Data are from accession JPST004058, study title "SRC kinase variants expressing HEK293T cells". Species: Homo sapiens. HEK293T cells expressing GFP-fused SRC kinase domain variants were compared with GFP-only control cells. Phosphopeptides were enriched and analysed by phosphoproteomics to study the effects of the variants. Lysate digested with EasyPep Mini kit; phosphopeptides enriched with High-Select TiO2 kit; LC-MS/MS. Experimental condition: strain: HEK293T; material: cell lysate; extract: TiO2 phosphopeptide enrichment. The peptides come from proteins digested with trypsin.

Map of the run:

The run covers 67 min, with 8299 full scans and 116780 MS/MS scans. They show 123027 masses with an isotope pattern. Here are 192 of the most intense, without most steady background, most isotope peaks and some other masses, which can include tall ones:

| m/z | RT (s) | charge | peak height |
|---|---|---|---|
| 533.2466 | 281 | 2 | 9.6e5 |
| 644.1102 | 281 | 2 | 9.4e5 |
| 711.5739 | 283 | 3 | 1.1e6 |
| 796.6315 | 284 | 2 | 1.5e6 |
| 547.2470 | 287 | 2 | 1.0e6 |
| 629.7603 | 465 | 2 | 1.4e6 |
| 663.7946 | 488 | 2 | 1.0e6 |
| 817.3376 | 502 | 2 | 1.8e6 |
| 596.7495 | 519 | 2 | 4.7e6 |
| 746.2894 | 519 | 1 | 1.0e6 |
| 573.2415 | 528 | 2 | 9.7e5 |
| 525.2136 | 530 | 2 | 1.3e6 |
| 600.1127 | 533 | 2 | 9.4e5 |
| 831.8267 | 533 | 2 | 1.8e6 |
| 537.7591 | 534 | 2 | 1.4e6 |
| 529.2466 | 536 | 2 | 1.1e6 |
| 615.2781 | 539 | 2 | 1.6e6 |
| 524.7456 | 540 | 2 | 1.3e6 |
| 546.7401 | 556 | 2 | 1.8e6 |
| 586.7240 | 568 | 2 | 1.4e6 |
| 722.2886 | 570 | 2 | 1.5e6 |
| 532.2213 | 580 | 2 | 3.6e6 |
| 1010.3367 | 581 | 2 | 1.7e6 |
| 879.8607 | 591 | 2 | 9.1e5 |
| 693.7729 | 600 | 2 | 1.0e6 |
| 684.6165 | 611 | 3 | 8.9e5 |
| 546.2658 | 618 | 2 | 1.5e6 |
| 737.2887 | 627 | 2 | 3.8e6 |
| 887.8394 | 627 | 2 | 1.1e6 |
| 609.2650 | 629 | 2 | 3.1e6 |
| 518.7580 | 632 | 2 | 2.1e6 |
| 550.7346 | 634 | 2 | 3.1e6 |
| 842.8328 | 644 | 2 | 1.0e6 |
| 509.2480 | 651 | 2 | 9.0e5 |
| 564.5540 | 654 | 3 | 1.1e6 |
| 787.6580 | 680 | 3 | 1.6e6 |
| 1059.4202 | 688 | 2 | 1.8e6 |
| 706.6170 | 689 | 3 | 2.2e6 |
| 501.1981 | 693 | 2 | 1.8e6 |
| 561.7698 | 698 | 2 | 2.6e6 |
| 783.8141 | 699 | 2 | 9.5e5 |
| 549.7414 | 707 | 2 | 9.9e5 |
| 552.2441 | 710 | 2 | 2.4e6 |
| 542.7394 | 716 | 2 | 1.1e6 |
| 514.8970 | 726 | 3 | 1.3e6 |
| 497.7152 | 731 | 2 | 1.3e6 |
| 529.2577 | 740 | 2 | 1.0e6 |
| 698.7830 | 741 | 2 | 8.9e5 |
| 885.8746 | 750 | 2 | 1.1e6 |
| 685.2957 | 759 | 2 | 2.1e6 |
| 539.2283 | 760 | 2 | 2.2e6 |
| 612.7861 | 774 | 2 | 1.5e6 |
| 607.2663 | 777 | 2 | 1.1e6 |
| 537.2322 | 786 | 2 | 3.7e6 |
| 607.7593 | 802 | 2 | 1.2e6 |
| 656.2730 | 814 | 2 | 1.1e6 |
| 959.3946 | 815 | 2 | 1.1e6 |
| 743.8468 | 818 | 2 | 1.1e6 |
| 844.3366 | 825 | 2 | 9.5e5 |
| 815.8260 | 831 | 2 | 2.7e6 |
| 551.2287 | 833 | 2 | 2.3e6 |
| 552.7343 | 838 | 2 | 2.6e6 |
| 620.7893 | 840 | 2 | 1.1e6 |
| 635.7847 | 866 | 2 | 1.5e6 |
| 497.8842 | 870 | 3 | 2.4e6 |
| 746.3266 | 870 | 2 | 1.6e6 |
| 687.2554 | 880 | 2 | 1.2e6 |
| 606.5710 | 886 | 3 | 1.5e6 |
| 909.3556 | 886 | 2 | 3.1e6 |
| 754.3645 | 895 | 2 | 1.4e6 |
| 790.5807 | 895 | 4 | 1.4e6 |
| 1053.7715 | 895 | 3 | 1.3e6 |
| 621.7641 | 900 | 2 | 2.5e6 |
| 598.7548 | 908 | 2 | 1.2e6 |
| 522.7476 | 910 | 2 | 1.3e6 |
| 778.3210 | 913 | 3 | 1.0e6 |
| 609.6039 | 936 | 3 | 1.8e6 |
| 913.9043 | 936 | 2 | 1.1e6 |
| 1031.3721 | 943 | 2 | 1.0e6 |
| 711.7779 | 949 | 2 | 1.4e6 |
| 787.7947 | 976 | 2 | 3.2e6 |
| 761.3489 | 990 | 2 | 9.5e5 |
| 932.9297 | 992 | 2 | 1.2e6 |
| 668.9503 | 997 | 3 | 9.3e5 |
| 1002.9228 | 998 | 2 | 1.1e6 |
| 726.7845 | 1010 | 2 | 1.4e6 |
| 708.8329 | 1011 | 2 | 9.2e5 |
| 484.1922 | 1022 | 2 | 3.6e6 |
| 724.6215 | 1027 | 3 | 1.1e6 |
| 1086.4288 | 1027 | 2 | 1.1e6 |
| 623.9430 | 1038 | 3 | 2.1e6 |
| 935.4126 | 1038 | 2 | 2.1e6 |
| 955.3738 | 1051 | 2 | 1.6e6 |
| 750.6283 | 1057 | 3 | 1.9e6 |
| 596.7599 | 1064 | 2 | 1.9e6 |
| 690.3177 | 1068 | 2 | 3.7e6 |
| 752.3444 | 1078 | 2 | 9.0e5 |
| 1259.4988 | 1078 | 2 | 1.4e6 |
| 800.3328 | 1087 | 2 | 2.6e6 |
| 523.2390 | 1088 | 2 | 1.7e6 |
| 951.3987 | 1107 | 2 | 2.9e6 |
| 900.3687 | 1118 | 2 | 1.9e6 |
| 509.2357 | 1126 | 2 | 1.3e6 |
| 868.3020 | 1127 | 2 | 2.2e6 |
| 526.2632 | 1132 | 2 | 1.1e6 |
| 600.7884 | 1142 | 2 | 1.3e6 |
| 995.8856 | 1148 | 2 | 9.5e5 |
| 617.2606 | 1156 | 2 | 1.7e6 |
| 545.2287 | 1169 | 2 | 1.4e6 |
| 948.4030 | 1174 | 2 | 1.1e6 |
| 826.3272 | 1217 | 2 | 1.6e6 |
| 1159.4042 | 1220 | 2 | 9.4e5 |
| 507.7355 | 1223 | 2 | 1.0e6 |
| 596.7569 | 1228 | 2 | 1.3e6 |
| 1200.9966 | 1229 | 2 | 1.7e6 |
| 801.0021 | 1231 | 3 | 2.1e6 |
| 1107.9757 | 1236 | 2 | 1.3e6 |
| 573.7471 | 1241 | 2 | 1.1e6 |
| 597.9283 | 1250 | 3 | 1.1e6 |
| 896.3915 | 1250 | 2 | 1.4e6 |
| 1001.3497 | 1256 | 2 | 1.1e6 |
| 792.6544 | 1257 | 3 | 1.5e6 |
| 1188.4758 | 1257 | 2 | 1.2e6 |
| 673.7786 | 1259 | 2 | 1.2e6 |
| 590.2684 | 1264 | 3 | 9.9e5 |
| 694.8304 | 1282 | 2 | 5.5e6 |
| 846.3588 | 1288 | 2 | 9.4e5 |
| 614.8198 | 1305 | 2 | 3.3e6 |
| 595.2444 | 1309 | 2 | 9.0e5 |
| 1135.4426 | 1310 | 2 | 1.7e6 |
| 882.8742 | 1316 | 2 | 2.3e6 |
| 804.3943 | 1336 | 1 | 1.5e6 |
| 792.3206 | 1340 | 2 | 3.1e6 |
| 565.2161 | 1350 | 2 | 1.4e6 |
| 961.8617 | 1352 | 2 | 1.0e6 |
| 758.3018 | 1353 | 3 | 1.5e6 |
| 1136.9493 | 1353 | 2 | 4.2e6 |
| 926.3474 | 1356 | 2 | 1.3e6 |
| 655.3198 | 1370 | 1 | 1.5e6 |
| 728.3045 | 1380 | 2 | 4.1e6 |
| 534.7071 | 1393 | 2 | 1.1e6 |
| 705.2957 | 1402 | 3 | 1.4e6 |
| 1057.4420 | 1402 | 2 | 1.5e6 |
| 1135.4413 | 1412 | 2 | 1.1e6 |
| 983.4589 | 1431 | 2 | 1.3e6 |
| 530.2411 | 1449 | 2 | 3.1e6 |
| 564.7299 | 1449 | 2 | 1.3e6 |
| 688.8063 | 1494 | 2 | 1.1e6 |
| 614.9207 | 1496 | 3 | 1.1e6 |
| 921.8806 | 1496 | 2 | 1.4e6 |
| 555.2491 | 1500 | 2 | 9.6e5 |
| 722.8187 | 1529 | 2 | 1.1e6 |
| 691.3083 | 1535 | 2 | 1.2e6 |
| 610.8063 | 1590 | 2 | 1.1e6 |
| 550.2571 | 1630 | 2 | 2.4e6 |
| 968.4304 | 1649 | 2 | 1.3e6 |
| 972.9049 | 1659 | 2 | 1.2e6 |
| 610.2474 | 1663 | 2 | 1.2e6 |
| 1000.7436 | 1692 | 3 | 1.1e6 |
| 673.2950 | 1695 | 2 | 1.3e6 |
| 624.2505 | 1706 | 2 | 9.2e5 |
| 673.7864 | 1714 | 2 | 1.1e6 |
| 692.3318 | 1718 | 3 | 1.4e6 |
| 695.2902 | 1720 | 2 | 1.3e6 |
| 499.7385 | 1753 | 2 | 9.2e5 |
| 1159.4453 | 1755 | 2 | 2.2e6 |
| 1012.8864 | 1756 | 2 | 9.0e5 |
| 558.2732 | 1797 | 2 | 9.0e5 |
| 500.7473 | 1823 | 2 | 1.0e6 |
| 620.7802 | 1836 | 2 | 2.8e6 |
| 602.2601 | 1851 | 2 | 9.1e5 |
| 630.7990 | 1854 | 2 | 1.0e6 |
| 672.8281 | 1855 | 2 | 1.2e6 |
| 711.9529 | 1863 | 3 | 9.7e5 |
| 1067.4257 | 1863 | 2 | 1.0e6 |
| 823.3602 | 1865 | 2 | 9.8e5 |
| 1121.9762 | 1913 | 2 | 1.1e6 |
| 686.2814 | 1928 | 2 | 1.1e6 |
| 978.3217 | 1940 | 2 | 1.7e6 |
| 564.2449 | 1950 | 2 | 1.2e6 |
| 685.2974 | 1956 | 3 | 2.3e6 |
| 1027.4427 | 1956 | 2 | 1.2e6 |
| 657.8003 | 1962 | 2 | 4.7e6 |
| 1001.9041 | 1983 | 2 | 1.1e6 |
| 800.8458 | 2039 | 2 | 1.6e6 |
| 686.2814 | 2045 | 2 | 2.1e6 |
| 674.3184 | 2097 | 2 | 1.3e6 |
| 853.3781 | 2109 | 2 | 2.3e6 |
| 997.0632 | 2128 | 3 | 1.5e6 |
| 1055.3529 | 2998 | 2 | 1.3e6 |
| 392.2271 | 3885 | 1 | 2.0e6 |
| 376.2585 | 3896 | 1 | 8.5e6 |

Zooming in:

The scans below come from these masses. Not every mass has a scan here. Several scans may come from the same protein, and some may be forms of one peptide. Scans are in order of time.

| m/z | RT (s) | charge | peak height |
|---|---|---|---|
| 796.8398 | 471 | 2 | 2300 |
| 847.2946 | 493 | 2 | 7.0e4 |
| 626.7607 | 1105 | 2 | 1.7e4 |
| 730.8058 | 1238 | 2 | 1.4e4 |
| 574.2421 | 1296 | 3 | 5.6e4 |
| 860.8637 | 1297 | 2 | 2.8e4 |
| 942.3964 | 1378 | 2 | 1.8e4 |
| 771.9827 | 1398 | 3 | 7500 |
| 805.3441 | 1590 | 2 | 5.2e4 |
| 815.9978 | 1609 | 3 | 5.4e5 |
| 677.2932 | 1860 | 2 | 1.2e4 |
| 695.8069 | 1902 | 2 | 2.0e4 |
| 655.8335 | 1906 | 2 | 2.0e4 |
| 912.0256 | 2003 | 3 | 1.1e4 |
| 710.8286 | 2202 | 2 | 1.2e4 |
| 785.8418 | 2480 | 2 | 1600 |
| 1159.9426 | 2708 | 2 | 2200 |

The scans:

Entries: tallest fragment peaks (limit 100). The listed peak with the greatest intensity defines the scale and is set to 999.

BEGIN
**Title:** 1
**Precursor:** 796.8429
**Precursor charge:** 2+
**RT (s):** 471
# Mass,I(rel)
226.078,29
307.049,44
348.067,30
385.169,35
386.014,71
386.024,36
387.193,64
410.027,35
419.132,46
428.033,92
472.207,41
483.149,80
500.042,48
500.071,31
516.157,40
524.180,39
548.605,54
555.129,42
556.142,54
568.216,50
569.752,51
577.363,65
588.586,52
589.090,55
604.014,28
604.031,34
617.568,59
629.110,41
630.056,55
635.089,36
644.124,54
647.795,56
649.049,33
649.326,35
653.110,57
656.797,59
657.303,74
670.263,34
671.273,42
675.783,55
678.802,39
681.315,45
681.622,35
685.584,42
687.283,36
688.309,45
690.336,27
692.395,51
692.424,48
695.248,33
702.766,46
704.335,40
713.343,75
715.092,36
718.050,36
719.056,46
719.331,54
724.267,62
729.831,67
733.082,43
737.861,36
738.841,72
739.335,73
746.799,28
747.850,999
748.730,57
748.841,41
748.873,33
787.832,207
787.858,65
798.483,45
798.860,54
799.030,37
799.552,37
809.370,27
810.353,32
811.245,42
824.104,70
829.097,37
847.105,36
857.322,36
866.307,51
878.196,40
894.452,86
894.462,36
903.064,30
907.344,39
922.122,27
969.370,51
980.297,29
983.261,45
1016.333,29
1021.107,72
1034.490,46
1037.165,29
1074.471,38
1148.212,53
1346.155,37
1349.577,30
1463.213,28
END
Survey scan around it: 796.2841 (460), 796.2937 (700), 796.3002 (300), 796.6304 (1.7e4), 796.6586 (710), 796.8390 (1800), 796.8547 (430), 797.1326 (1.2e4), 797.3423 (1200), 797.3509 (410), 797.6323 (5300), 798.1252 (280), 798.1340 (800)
Labelled peaks: 747.85 (precursor-H3PO4²⁺) | 787.83 (precursor-H2O²⁺) | 894.45 (y8) | 483.15 (b4) | 713.34 (y13²⁺) | 657.30 (y12²⁺ isotope) | 577.36 (y5) | 656.80 (y12²⁺) | 647.80 (y12-H2O²⁺) | 692.40 (y6) | 472.21 (b5-H3PO4) | 704.34 (y13-H2O²⁺) | 385.17 (b4-H3PO4)
Candidates, best first:
1. S[Phospho]LSDSESDDSKSKK | 70%
2. SLS[Phospho]DSESDDSKSKK | 25%
The doubt is over which residue is modified.

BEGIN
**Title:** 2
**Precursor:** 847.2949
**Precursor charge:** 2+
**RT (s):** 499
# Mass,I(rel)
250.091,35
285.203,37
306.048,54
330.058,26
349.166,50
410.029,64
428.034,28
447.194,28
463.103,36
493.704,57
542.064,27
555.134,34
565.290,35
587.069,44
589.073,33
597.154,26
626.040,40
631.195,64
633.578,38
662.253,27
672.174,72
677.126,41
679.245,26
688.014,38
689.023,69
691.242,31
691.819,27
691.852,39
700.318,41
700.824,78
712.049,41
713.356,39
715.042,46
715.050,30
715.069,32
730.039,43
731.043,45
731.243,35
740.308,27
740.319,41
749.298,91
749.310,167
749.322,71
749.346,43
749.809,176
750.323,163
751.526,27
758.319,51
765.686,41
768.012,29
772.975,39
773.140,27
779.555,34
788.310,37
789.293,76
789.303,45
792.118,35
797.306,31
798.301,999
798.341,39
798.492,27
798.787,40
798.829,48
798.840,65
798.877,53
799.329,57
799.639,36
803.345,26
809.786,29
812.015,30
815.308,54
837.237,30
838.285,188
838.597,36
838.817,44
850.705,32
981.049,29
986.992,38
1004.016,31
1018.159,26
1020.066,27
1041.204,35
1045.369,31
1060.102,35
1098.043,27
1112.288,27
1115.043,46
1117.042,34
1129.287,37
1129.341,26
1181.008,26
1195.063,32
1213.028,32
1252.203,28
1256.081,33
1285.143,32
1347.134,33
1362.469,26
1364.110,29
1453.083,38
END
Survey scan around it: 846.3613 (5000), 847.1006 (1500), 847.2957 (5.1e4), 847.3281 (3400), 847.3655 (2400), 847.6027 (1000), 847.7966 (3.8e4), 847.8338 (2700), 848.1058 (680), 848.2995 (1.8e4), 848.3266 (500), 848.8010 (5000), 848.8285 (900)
Labelled peaks: 798.30 (precursor-H3PO4²⁺) | 838.29 (precursor-H2O²⁺) | 749.30 (y7-H3PO4) | 631.20 (y5) | 349.17 (y3) | 749.35 (b6-H3PO4) | 285.20 (b2) | 1129.29 (y9) | 565.29 (b4) | 1045.37 (b8-H2O) | 662.25 (y6-H3PO4) | 1112.29 (y9-NH3) | 1362.47 (b11-H3PO4)
Candidates, best first:
1. RKS[Phospho]LS[Phospho]DSES[Phospho]DDSK | 25%
2. RKS[Phospho]LS[Phospho]DSESDDS[Phospho]K | 10%
3. RKS[Phospho]LS[Phospho]DS[Phospho]ESDDSK | 5%
The doubt is over which residue is modified.

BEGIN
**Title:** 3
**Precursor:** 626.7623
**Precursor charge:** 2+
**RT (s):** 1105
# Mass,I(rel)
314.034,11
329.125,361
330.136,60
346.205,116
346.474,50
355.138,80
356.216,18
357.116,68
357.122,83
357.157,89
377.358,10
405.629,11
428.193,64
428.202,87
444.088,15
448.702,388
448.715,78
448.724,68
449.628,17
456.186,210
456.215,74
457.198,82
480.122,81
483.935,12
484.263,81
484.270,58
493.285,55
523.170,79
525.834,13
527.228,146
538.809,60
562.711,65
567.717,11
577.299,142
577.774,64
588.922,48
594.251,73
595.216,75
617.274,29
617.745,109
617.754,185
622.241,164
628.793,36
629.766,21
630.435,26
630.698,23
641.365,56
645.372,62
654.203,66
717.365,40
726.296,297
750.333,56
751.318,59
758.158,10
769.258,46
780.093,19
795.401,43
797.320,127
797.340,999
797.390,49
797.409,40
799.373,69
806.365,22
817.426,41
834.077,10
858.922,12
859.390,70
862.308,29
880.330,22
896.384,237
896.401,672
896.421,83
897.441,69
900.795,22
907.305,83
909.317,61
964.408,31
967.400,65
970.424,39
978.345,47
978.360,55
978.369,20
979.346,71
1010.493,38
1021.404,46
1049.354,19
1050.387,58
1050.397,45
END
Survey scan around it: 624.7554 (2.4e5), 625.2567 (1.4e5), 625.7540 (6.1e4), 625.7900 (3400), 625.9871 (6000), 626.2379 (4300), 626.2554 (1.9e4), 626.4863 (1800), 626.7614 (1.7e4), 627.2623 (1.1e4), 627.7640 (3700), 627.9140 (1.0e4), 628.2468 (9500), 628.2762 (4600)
Labelled peaks: 797.34 (y7) | 896.40 (y8) | 448.70 (y8²⁺) | 329.13 (a2) | 726.30 (y6) | 456.19 (b3) | 617.75 (precursor-H2O²⁺) | 527.23 (b4) | 346.21 (y4) | 357.12 (b2) | 907.31 (b6) | 355.14 (y6-NH3²⁺) | 523.17 (internal-AY[Phospho]HA) | 428.19 (a3) | 577.77 (precursor-H3PO4²⁺) | 978.35 (b7)
Candidates, best first:
1. Y[Phospho]IVAY[Phospho]HAAGK | 99%

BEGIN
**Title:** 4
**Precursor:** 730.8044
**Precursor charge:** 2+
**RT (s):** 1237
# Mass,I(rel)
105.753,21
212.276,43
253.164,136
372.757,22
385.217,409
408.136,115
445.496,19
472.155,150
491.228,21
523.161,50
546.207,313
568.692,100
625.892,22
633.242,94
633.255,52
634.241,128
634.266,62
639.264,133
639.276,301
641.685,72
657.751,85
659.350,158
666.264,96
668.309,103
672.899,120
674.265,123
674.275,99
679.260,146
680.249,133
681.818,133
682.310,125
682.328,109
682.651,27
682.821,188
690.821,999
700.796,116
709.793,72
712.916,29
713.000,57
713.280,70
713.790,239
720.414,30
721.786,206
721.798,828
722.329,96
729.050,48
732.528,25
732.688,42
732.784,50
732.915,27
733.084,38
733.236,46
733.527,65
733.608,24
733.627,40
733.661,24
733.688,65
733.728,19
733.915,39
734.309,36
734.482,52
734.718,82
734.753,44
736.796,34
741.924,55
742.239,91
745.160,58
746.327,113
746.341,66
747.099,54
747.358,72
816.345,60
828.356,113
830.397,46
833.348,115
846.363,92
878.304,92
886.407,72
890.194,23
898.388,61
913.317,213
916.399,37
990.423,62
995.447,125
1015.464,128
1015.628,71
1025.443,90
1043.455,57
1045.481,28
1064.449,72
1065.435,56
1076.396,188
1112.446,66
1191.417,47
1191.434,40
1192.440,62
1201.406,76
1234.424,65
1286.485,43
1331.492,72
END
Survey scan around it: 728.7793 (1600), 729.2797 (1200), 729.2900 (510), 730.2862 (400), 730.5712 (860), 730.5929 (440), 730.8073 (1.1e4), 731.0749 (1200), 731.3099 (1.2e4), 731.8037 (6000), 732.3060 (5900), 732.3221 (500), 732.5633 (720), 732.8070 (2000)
Labelled peaks: 721.80 (precursor-H2O²⁺) | 385.22 (b3) | 546.21 (y4) | 1076.40 (y8) | 472.16 (y3-NH3) | 253.16 (b2-NH3) | 681.82 (precursor-H3PO4²⁺) | 1015.46 (a9) | 674.27 (y10²⁺) | 833.35 (y7) | 828.36 (b6) | 746.33 (y6) | 633.24 (y5) | 1025.44 (b9-H2O) | 898.39 (b7-NH3) | 1043.46 (b9) | 1191.42 (y9) | 1286.49 (b10)
Candidates, best first:
1. IRDY[Phospho]SLSGAY[Phospho]R | 99%

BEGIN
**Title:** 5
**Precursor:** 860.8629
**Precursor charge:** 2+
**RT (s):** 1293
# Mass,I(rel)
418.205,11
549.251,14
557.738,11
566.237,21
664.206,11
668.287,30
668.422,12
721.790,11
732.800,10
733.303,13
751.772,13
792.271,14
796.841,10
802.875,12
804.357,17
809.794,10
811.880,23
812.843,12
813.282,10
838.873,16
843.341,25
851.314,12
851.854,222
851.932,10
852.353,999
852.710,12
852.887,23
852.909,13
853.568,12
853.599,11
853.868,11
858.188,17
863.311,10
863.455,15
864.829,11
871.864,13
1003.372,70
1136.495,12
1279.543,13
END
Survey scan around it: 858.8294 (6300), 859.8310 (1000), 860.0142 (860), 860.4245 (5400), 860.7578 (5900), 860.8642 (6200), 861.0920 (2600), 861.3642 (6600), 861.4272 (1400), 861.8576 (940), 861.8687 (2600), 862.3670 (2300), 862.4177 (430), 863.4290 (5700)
Labelled peaks: 852.35 (precursor-NH3²⁺) | 851.85 (precursor-H2O²⁺) | 1003.37 (y7) | 668.29 (y10²⁺) | 811.88 (precursor-H3PO4²⁺) | 566.24 (y8²⁺) | 549.25 (y4) | 792.27 (y5) | 733.30 (y11²⁺ isotope) | 418.21 (y3) | 796.84 (y12²⁺) | 732.80 (y11²⁺)
Candidates, best first:
1. QQEGFKPNY[Phospho]MENR | 99%

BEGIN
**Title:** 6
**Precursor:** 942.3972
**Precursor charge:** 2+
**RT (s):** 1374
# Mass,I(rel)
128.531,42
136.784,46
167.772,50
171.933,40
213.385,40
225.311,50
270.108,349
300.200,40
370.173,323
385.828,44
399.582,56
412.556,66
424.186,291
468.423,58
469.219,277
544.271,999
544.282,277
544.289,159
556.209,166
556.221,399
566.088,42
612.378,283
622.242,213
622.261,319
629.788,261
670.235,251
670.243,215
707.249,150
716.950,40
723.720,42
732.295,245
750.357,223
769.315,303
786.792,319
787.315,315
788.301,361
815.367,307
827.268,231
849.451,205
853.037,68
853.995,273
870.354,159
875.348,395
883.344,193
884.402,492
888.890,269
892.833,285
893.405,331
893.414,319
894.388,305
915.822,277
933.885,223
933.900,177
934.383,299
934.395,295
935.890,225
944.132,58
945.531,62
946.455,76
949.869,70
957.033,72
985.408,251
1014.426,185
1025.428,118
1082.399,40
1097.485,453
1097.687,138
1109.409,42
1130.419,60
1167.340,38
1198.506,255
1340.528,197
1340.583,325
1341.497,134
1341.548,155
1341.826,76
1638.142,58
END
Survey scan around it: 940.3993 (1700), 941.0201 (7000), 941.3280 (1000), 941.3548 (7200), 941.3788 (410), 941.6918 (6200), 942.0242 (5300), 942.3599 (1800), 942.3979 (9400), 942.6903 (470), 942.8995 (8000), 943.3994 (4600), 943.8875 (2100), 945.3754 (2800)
Labelled peaks: 544.27 (y6) | 1097.49 (b10) | 270.11 (internal-PGD) | 893.41 (precursor-H3PO4²⁺) | 769.32 (b7) | 934.38 (precursor-NH3²⁺ isotope) | 934.40 (precursor-NH3²⁺ isotope) | 933.89 (precursor-NH3²⁺) | 670.24 (b6) | 1340.53 (b11) | 883.34 (y8-NH3) | 1014.43 (y9) | 870.35 (b8)
Candidates, best first:
1. KTSAS[Phospho]DVTNIY[Phospho]PGDAGK | 30%
2. KTS[Phospho]ASDVTNIY[Phospho]PGDAGK | 30%
3. KT[Phospho]SASDVTNIY[Phospho]PGDAGK | 25%
The doubt is over which residue is modified.

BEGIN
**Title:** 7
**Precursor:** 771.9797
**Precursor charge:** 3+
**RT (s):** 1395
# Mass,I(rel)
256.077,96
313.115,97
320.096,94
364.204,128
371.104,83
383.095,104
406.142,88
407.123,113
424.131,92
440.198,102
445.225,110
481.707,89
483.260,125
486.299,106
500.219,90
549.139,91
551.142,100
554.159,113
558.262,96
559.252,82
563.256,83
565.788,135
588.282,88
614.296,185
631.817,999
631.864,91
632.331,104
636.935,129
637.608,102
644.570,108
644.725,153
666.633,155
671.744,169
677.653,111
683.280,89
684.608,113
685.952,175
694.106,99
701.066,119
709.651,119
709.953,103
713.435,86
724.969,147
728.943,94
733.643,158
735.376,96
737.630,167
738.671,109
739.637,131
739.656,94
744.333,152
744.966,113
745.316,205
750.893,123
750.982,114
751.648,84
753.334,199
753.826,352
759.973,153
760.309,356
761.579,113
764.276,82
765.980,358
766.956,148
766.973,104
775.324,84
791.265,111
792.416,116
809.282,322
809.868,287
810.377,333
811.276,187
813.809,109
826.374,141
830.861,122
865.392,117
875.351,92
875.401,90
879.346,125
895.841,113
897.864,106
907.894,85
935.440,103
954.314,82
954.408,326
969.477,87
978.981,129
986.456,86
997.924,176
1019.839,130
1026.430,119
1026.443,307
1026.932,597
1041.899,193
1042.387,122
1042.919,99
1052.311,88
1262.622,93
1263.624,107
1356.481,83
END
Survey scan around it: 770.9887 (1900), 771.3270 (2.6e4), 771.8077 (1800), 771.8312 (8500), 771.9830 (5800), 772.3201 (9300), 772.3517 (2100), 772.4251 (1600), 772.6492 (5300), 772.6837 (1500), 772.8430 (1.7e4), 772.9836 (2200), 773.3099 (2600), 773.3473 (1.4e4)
Labelled peaks: -
Candidates, best first: unassigned

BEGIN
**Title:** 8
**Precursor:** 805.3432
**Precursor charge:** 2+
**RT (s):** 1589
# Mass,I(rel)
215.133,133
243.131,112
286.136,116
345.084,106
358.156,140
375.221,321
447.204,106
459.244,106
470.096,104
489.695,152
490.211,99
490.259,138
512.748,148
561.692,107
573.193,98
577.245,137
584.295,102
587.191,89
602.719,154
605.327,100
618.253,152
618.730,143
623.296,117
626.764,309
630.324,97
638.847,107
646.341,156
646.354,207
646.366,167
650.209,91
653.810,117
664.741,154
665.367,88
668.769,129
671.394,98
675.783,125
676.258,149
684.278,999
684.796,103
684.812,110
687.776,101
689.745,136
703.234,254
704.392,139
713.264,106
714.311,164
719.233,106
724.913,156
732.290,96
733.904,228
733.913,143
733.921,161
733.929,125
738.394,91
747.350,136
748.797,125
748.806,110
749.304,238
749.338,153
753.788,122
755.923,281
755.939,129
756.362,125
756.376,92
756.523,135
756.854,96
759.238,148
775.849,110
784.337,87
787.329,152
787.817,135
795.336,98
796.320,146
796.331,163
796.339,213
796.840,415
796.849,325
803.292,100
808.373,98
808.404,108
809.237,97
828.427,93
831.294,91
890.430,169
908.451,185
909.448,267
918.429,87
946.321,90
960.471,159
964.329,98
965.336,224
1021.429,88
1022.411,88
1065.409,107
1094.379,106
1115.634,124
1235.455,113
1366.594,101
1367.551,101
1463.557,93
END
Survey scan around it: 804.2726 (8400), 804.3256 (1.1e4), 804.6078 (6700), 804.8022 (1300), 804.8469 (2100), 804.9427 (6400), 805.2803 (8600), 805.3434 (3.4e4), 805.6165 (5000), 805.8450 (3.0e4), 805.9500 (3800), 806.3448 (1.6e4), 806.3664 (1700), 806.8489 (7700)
Labelled peaks: 684.28 (y10²⁺) | 796.84 (precursor-NH3²⁺) | 375.22 (y3) | 626.76 (y9²⁺) | 796.34 (precursor-H2O²⁺) | 646.35 (y5) | 908.45 (y7) | 890.43 (y7-H2O) | 618.25 (y9-NH3²⁺) | 358.16 (b3) | 490.26 (y4) | 748.80 (y11²⁺) | 756.36 (precursor-H3PO4²⁺) | 1235.46 (b9) | 243.13 (b2) | 1367.55 (y10) | 964.33 (b7) | 732.29 (b11²⁺) | 1463.56 (b11) | 831.29 (b6-H2O) | 946.32 (b7-H2O)
Candidates, best first:
1. LEDTY[Phospho]FDRDVEK | 99%

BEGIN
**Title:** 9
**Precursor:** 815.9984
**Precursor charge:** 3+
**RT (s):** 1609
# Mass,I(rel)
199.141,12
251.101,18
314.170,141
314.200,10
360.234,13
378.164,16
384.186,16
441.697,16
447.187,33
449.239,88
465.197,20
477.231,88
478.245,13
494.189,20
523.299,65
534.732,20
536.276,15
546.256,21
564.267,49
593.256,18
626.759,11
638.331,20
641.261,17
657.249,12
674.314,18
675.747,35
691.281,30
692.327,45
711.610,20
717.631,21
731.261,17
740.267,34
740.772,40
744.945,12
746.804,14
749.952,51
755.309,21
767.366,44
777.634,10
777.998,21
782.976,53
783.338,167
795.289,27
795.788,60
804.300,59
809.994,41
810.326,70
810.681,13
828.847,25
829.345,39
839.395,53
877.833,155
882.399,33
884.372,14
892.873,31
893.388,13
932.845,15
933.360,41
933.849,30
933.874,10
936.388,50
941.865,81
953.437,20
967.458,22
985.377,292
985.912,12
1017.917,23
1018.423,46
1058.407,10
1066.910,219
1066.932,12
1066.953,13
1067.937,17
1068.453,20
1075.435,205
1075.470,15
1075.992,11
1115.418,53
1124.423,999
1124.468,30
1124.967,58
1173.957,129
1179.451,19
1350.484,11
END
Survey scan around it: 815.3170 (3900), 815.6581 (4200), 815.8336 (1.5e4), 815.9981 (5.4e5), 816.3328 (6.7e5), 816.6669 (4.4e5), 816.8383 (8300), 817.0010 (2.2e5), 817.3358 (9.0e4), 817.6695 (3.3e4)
Labelled peaks: -
Candidates, best first: no reliable match

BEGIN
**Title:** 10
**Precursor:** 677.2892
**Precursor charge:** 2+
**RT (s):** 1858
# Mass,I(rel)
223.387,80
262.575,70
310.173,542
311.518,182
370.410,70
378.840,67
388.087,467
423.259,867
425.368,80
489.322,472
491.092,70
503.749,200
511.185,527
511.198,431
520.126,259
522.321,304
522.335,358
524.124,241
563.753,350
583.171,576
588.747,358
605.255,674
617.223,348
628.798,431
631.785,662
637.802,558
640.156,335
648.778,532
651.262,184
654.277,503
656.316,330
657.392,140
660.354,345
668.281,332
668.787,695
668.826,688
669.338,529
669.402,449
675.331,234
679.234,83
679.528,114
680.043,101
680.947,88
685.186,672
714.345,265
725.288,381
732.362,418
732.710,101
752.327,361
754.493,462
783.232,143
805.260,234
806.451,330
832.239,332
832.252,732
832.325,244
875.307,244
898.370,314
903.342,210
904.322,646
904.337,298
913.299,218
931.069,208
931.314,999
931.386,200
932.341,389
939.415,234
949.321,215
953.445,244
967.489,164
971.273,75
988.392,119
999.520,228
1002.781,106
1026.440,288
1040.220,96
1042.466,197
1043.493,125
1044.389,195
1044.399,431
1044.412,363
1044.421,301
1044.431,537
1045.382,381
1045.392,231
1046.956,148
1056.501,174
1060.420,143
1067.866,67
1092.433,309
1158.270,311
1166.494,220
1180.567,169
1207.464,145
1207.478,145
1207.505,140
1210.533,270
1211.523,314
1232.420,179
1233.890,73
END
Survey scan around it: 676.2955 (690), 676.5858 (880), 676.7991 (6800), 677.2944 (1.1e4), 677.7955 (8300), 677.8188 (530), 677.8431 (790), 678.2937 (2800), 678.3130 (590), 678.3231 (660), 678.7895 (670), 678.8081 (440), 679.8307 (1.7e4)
Labelled peaks: 931.31 (b7) | 423.26 (y3) | 832.25 (b6) | 668.79 (precursor-NH3²⁺) | 605.26 (y8²⁺) | 685.19 (b5) | 310.17 (y2) | 648.78 (y9²⁺) | 388.09 (b3) | 669.40 (y5) | 1044.40 (b8) | 522.34 (y4) | 668.28 (precursor-H2O²⁺) | 806.45 (y6) | 913.30 (b7-H2O) | 1207.46 (b9)
Candidates, best first:
1. GSY[Phospho]C[Carbamidomethyl]HFVLYK | 99%

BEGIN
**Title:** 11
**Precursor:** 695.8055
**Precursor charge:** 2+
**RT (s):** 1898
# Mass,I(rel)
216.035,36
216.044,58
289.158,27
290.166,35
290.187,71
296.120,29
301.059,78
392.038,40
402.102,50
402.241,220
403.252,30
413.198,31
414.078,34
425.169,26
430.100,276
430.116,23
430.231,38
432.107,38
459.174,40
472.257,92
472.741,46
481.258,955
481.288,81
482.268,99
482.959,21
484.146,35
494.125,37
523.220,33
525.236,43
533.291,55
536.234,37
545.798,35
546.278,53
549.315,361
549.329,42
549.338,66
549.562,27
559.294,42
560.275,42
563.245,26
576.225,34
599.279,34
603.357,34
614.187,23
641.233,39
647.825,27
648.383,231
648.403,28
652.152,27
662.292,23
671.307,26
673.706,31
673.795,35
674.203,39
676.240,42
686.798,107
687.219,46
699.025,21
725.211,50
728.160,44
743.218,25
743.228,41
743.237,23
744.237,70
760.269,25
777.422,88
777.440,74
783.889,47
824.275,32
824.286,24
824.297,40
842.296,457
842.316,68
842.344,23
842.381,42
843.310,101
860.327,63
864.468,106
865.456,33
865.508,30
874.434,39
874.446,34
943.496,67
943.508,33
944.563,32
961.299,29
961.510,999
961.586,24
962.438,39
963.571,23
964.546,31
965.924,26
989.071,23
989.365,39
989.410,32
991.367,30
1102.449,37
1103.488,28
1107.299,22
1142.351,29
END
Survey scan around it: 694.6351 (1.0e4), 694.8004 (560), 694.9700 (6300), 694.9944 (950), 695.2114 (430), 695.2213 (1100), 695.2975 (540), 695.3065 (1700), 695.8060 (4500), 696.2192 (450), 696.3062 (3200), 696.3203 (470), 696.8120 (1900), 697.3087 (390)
Labelled peaks: 961.51 (y8) | 481.26 (y8²⁺) | 842.30 (b7) | 549.32 (y4) | 430.10 (b3) | 648.38 (y5) | 402.24 (y3) | 686.80 (precursor-H2O²⁺) | 864.47 (y7) | 472.26 (y8-H2O²⁺) | 777.42 (y6) | 301.06 (b2) | 943.50 (y8-H2O) | 216.04 (a1) | 725.21 (b6-H2O) | 402.10 (a3) | 472.74 (y8-NH3²⁺) | 560.28 (internal-PSEVF) | 743.23 (b6) | 989.37 (b8) | 1102.45 (b9) | 289.16 (y2) | 824.29 (b7-H2O) | 614.19 (b5)
Candidates, best first:
1. Y[Phospho]GEPSEVFINR | 99%

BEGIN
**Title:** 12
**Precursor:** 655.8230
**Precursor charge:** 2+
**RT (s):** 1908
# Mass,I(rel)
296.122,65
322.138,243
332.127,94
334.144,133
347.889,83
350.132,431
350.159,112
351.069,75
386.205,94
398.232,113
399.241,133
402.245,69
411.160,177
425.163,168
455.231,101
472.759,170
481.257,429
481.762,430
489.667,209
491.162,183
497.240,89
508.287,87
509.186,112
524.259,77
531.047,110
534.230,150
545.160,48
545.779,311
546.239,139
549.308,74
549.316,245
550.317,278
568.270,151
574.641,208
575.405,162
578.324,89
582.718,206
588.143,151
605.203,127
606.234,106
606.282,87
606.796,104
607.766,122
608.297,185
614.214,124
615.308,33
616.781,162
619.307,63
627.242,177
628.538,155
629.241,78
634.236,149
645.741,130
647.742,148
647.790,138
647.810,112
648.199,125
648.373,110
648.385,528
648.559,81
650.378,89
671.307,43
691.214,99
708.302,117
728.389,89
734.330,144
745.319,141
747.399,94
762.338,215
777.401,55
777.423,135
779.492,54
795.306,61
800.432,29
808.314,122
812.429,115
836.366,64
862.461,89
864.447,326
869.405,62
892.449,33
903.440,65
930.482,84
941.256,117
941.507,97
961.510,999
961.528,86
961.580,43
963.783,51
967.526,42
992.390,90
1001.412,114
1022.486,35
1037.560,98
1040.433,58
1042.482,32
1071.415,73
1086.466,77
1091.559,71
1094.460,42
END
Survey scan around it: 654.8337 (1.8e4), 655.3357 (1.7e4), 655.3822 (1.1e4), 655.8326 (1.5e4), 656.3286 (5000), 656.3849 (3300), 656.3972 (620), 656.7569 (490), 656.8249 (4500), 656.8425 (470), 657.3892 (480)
Compared with scan 11, this peptide measures about 79.97 Da lighter. The peaks in common include that scan's y3, y4, y5, y6, y8 and y8²⁺. Moved by the same mass: scan 11's b3 to 350.13, b7 to 762.34, b9 to 1022.49.
Labelled peaks: 961.51 (y8) | 648.39 (y5) | 350.13 (b3) | 481.76 (y8²⁺ isotope) | 481.26 (y8²⁺) | 864.45 (y7) | 545.78 (y9²⁺) | 549.32 (y4) | 322.14 (a3) | 762.34 (b7) | 734.33 (a7) | 777.42 (y6) | 332.13 (b3-H2O) | 402.25 (y3) | 1022.49 (b9)
Candidates, best first:
1. YGEPSEVFINR | 99%

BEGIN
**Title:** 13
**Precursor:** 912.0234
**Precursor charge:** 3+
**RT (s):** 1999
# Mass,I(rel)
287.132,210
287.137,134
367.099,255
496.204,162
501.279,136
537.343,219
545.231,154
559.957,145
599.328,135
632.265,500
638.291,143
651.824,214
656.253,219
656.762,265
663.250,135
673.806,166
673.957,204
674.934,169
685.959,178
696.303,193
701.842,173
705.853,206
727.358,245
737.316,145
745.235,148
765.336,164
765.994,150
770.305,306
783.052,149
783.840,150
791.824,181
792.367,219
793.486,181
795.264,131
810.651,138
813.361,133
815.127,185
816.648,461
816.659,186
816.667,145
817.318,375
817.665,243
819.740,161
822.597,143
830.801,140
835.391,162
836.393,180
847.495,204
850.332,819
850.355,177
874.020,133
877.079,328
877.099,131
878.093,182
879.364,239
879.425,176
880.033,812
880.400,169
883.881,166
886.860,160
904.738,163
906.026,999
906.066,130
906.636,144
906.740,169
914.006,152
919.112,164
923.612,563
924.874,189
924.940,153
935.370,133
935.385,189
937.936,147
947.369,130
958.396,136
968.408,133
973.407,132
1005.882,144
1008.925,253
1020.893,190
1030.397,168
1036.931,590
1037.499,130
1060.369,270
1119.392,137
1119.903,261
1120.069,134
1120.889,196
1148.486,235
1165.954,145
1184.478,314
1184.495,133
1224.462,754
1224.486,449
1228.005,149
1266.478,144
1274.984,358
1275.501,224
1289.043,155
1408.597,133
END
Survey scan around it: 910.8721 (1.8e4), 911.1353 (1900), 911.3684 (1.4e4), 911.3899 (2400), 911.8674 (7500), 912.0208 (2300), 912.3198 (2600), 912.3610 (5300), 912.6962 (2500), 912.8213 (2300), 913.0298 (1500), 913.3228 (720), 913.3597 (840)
Labelled peaks: 850.33 (y22³⁺) | 1224.46 (y21²⁺) | 816.65 (y21³⁺) | 1274.98 (y22²⁺) | 770.31 (y13²⁺) | 1119.90 (y19²⁺ isotope) | 727.36 (b7) | 879.36 (precursor-H3PO4³⁺) | 656.25 (y11²⁺) | 835.39 (y7) | 1266.48 (y22-NH3²⁺) | 1119.39 (y19²⁺) | 287.14 (b3)
Candidates, best first:
1. GQTPLTEGS[Phospho]EDLDGHS[Phospho]DPEESFAR | 55%
2. GQTPLT[Phospho]EGSEDLDGHS[Phospho]DPEESFAR | 30%
The doubt is over which residue is modified.

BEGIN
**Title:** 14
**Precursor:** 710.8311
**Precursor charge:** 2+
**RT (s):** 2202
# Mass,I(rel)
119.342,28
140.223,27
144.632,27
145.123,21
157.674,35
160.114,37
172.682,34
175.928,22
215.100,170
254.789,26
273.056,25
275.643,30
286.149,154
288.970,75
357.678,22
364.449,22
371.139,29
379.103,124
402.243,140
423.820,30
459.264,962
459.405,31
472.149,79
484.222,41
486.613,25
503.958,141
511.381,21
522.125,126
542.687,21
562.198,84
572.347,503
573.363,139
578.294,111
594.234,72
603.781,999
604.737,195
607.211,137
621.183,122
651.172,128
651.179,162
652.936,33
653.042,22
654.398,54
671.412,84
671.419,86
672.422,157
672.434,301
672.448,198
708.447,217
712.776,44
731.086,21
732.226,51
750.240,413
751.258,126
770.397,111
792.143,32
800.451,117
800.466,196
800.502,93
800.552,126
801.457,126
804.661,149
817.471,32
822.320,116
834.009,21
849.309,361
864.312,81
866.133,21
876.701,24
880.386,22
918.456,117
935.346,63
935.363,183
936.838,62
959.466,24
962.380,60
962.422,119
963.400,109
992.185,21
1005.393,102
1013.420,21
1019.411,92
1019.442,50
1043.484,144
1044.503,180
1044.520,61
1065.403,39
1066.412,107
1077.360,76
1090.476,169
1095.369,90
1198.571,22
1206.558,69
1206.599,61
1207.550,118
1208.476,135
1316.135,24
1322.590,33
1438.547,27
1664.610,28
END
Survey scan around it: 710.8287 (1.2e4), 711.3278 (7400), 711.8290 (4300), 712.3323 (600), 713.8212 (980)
Labelled peaks: 603.78 (y9²⁺) | 459.26 (y4) | 572.35 (y5) | 750.24 (b5) | 849.31 (b6) | 800.47 (y7) | 215.10 (b2) | 286.15 (y2-NH3) | 1043.48 (y8) | 402.24 (y3) | 651.17 (internal-DYY[Phospho]E) | 522.13 (internal-DYY[Phospho]) | 1019.41 (b8) | 671.42 (y6) | 472.15 (internal-Y[Phospho]EV) | 1206.56 (y9) | 962.38 (b7) | 654.40 (y6-NH3) | 732.23 (b5-H2O)
Candidates, best first:
1. VDYY[Phospho]EVLGVQR | 99%

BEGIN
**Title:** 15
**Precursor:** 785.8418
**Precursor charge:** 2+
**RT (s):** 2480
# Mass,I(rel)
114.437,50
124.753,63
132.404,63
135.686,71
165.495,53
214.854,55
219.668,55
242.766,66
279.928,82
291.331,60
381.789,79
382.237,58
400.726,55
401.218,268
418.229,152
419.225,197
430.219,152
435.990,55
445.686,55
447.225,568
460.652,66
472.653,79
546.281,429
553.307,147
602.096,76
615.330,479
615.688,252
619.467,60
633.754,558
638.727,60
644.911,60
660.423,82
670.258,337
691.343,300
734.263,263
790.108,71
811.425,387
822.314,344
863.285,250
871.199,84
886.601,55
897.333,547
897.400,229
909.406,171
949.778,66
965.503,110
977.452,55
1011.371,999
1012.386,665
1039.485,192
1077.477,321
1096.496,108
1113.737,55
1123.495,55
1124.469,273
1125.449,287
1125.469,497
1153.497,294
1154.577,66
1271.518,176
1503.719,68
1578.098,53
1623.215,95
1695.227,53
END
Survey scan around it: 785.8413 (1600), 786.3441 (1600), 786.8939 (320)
Labelled peaks: 1011.37 (y7) | 447.23 (b4) | 897.33 (y6) | 1124.47 (y8) | 734.26 (y5) | 419.23 (a4) | 1271.52 (y9)
Candidates, best first:
1. EIGFINYY[Phospho]GMQR | 90%

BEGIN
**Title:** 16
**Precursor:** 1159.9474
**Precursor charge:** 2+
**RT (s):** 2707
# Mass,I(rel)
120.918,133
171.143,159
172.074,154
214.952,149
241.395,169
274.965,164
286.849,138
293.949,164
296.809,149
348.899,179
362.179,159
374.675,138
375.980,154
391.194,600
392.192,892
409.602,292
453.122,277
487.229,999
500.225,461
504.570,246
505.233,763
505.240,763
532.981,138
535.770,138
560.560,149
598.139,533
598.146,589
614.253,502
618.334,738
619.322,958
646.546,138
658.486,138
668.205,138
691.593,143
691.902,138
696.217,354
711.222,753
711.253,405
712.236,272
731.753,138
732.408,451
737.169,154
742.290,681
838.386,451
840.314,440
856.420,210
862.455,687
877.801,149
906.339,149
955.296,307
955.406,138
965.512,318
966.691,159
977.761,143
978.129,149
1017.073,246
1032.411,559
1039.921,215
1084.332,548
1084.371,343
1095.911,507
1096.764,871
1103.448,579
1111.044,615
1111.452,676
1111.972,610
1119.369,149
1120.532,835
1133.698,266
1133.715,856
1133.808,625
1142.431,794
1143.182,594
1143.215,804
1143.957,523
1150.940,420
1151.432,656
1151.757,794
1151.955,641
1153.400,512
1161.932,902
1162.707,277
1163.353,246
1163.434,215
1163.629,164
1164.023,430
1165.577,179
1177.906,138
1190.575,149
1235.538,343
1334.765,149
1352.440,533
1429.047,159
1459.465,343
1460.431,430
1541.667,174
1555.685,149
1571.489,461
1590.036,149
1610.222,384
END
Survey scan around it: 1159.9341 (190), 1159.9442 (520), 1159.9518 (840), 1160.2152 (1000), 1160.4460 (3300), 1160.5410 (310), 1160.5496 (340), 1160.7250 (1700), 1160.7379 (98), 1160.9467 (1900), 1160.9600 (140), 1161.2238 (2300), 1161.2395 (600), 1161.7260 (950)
Labelled peaks: 487.23 (y4-H2O) | 1120.53 (y9) | 505.24 (y4) | 711.22 (b6) | 742.29 (b7-H3PO4) | 1151.43 (precursor-NH3²⁺) | 391.19 (y3) | 1084.33 (b9) | 598.14 (b5) | 1150.94 (precursor-H2O²⁺) | 1235.54 (y10) | 1459.47 (b12) | 955.30 (b8)
Candidates, best first:
1. EEGS[Phospho]DIEDEDMEELLNDTR | 99%

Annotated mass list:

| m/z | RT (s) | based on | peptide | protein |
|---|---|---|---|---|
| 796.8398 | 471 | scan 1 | S[Phospho]LSDSESDDSKSKK (site uncertain) | CBX3 |
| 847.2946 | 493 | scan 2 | RKS[Phospho]LS[Phospho]DSES[Phospho]DDSK (only a guess) | CBX3, if the peptide is right |
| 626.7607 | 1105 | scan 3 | Y[Phospho]IVAY[Phospho]HAAGK | PUS7 |
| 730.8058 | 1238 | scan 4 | IRDY[Phospho]SLSGAY[Phospho]R | PUS7 |
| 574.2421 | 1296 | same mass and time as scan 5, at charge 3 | QQEGFKPNY[Phospho]MENR | PSPC1 |
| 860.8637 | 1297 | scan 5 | QQEGFKPNY[Phospho]MENR | PSPC1 |
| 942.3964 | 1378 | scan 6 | KTSAS[Phospho]DVTNIY[Phospho]PGDAGK (site uncertain) | RAB3GAP1 |
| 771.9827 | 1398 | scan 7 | unknown | - |
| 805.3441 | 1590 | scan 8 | LEDTY[Phospho]FDRDVEK | HMGCS1 |
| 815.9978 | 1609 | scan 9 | unknown | - |
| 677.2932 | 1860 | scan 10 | GSY[Phospho]C[Carbamidomethyl]HFVLYK | PUS7 |
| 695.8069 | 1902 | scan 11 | Y[Phospho]GEPSEVFINR | PSPC1 |
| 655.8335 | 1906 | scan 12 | YGEPSEVFINR | PSPC1 |
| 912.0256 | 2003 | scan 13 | GQTPLTEGS[Phospho]EDLDGHS[Phospho]DPEESFAR (site uncertain) | RETREG3 |
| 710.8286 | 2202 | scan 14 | VDYY[Phospho]EVLGVQR | DNAJB6 |
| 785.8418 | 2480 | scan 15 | EIGFINYY[Phospho]GMQR | PUS7 |
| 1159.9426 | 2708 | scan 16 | EEGS[Phospho]DIEDEDMEELLNDTR | DDX55 |

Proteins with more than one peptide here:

- Scans 3, 4, 10 and 15: 4 peptides of Pseudouridylate synthase 7 homolog (PUS7, Q96PZ0). These scans cover residues 230-239, 255-264, 368-379 and 565-575 of its 661 residues.
- Scans 5, 11 and 12: 2 peptides of Paraspeckle component 1 (PSPC1, Q8WXF1). These scans cover residues 105-115 and 375-387 of its 523 residues.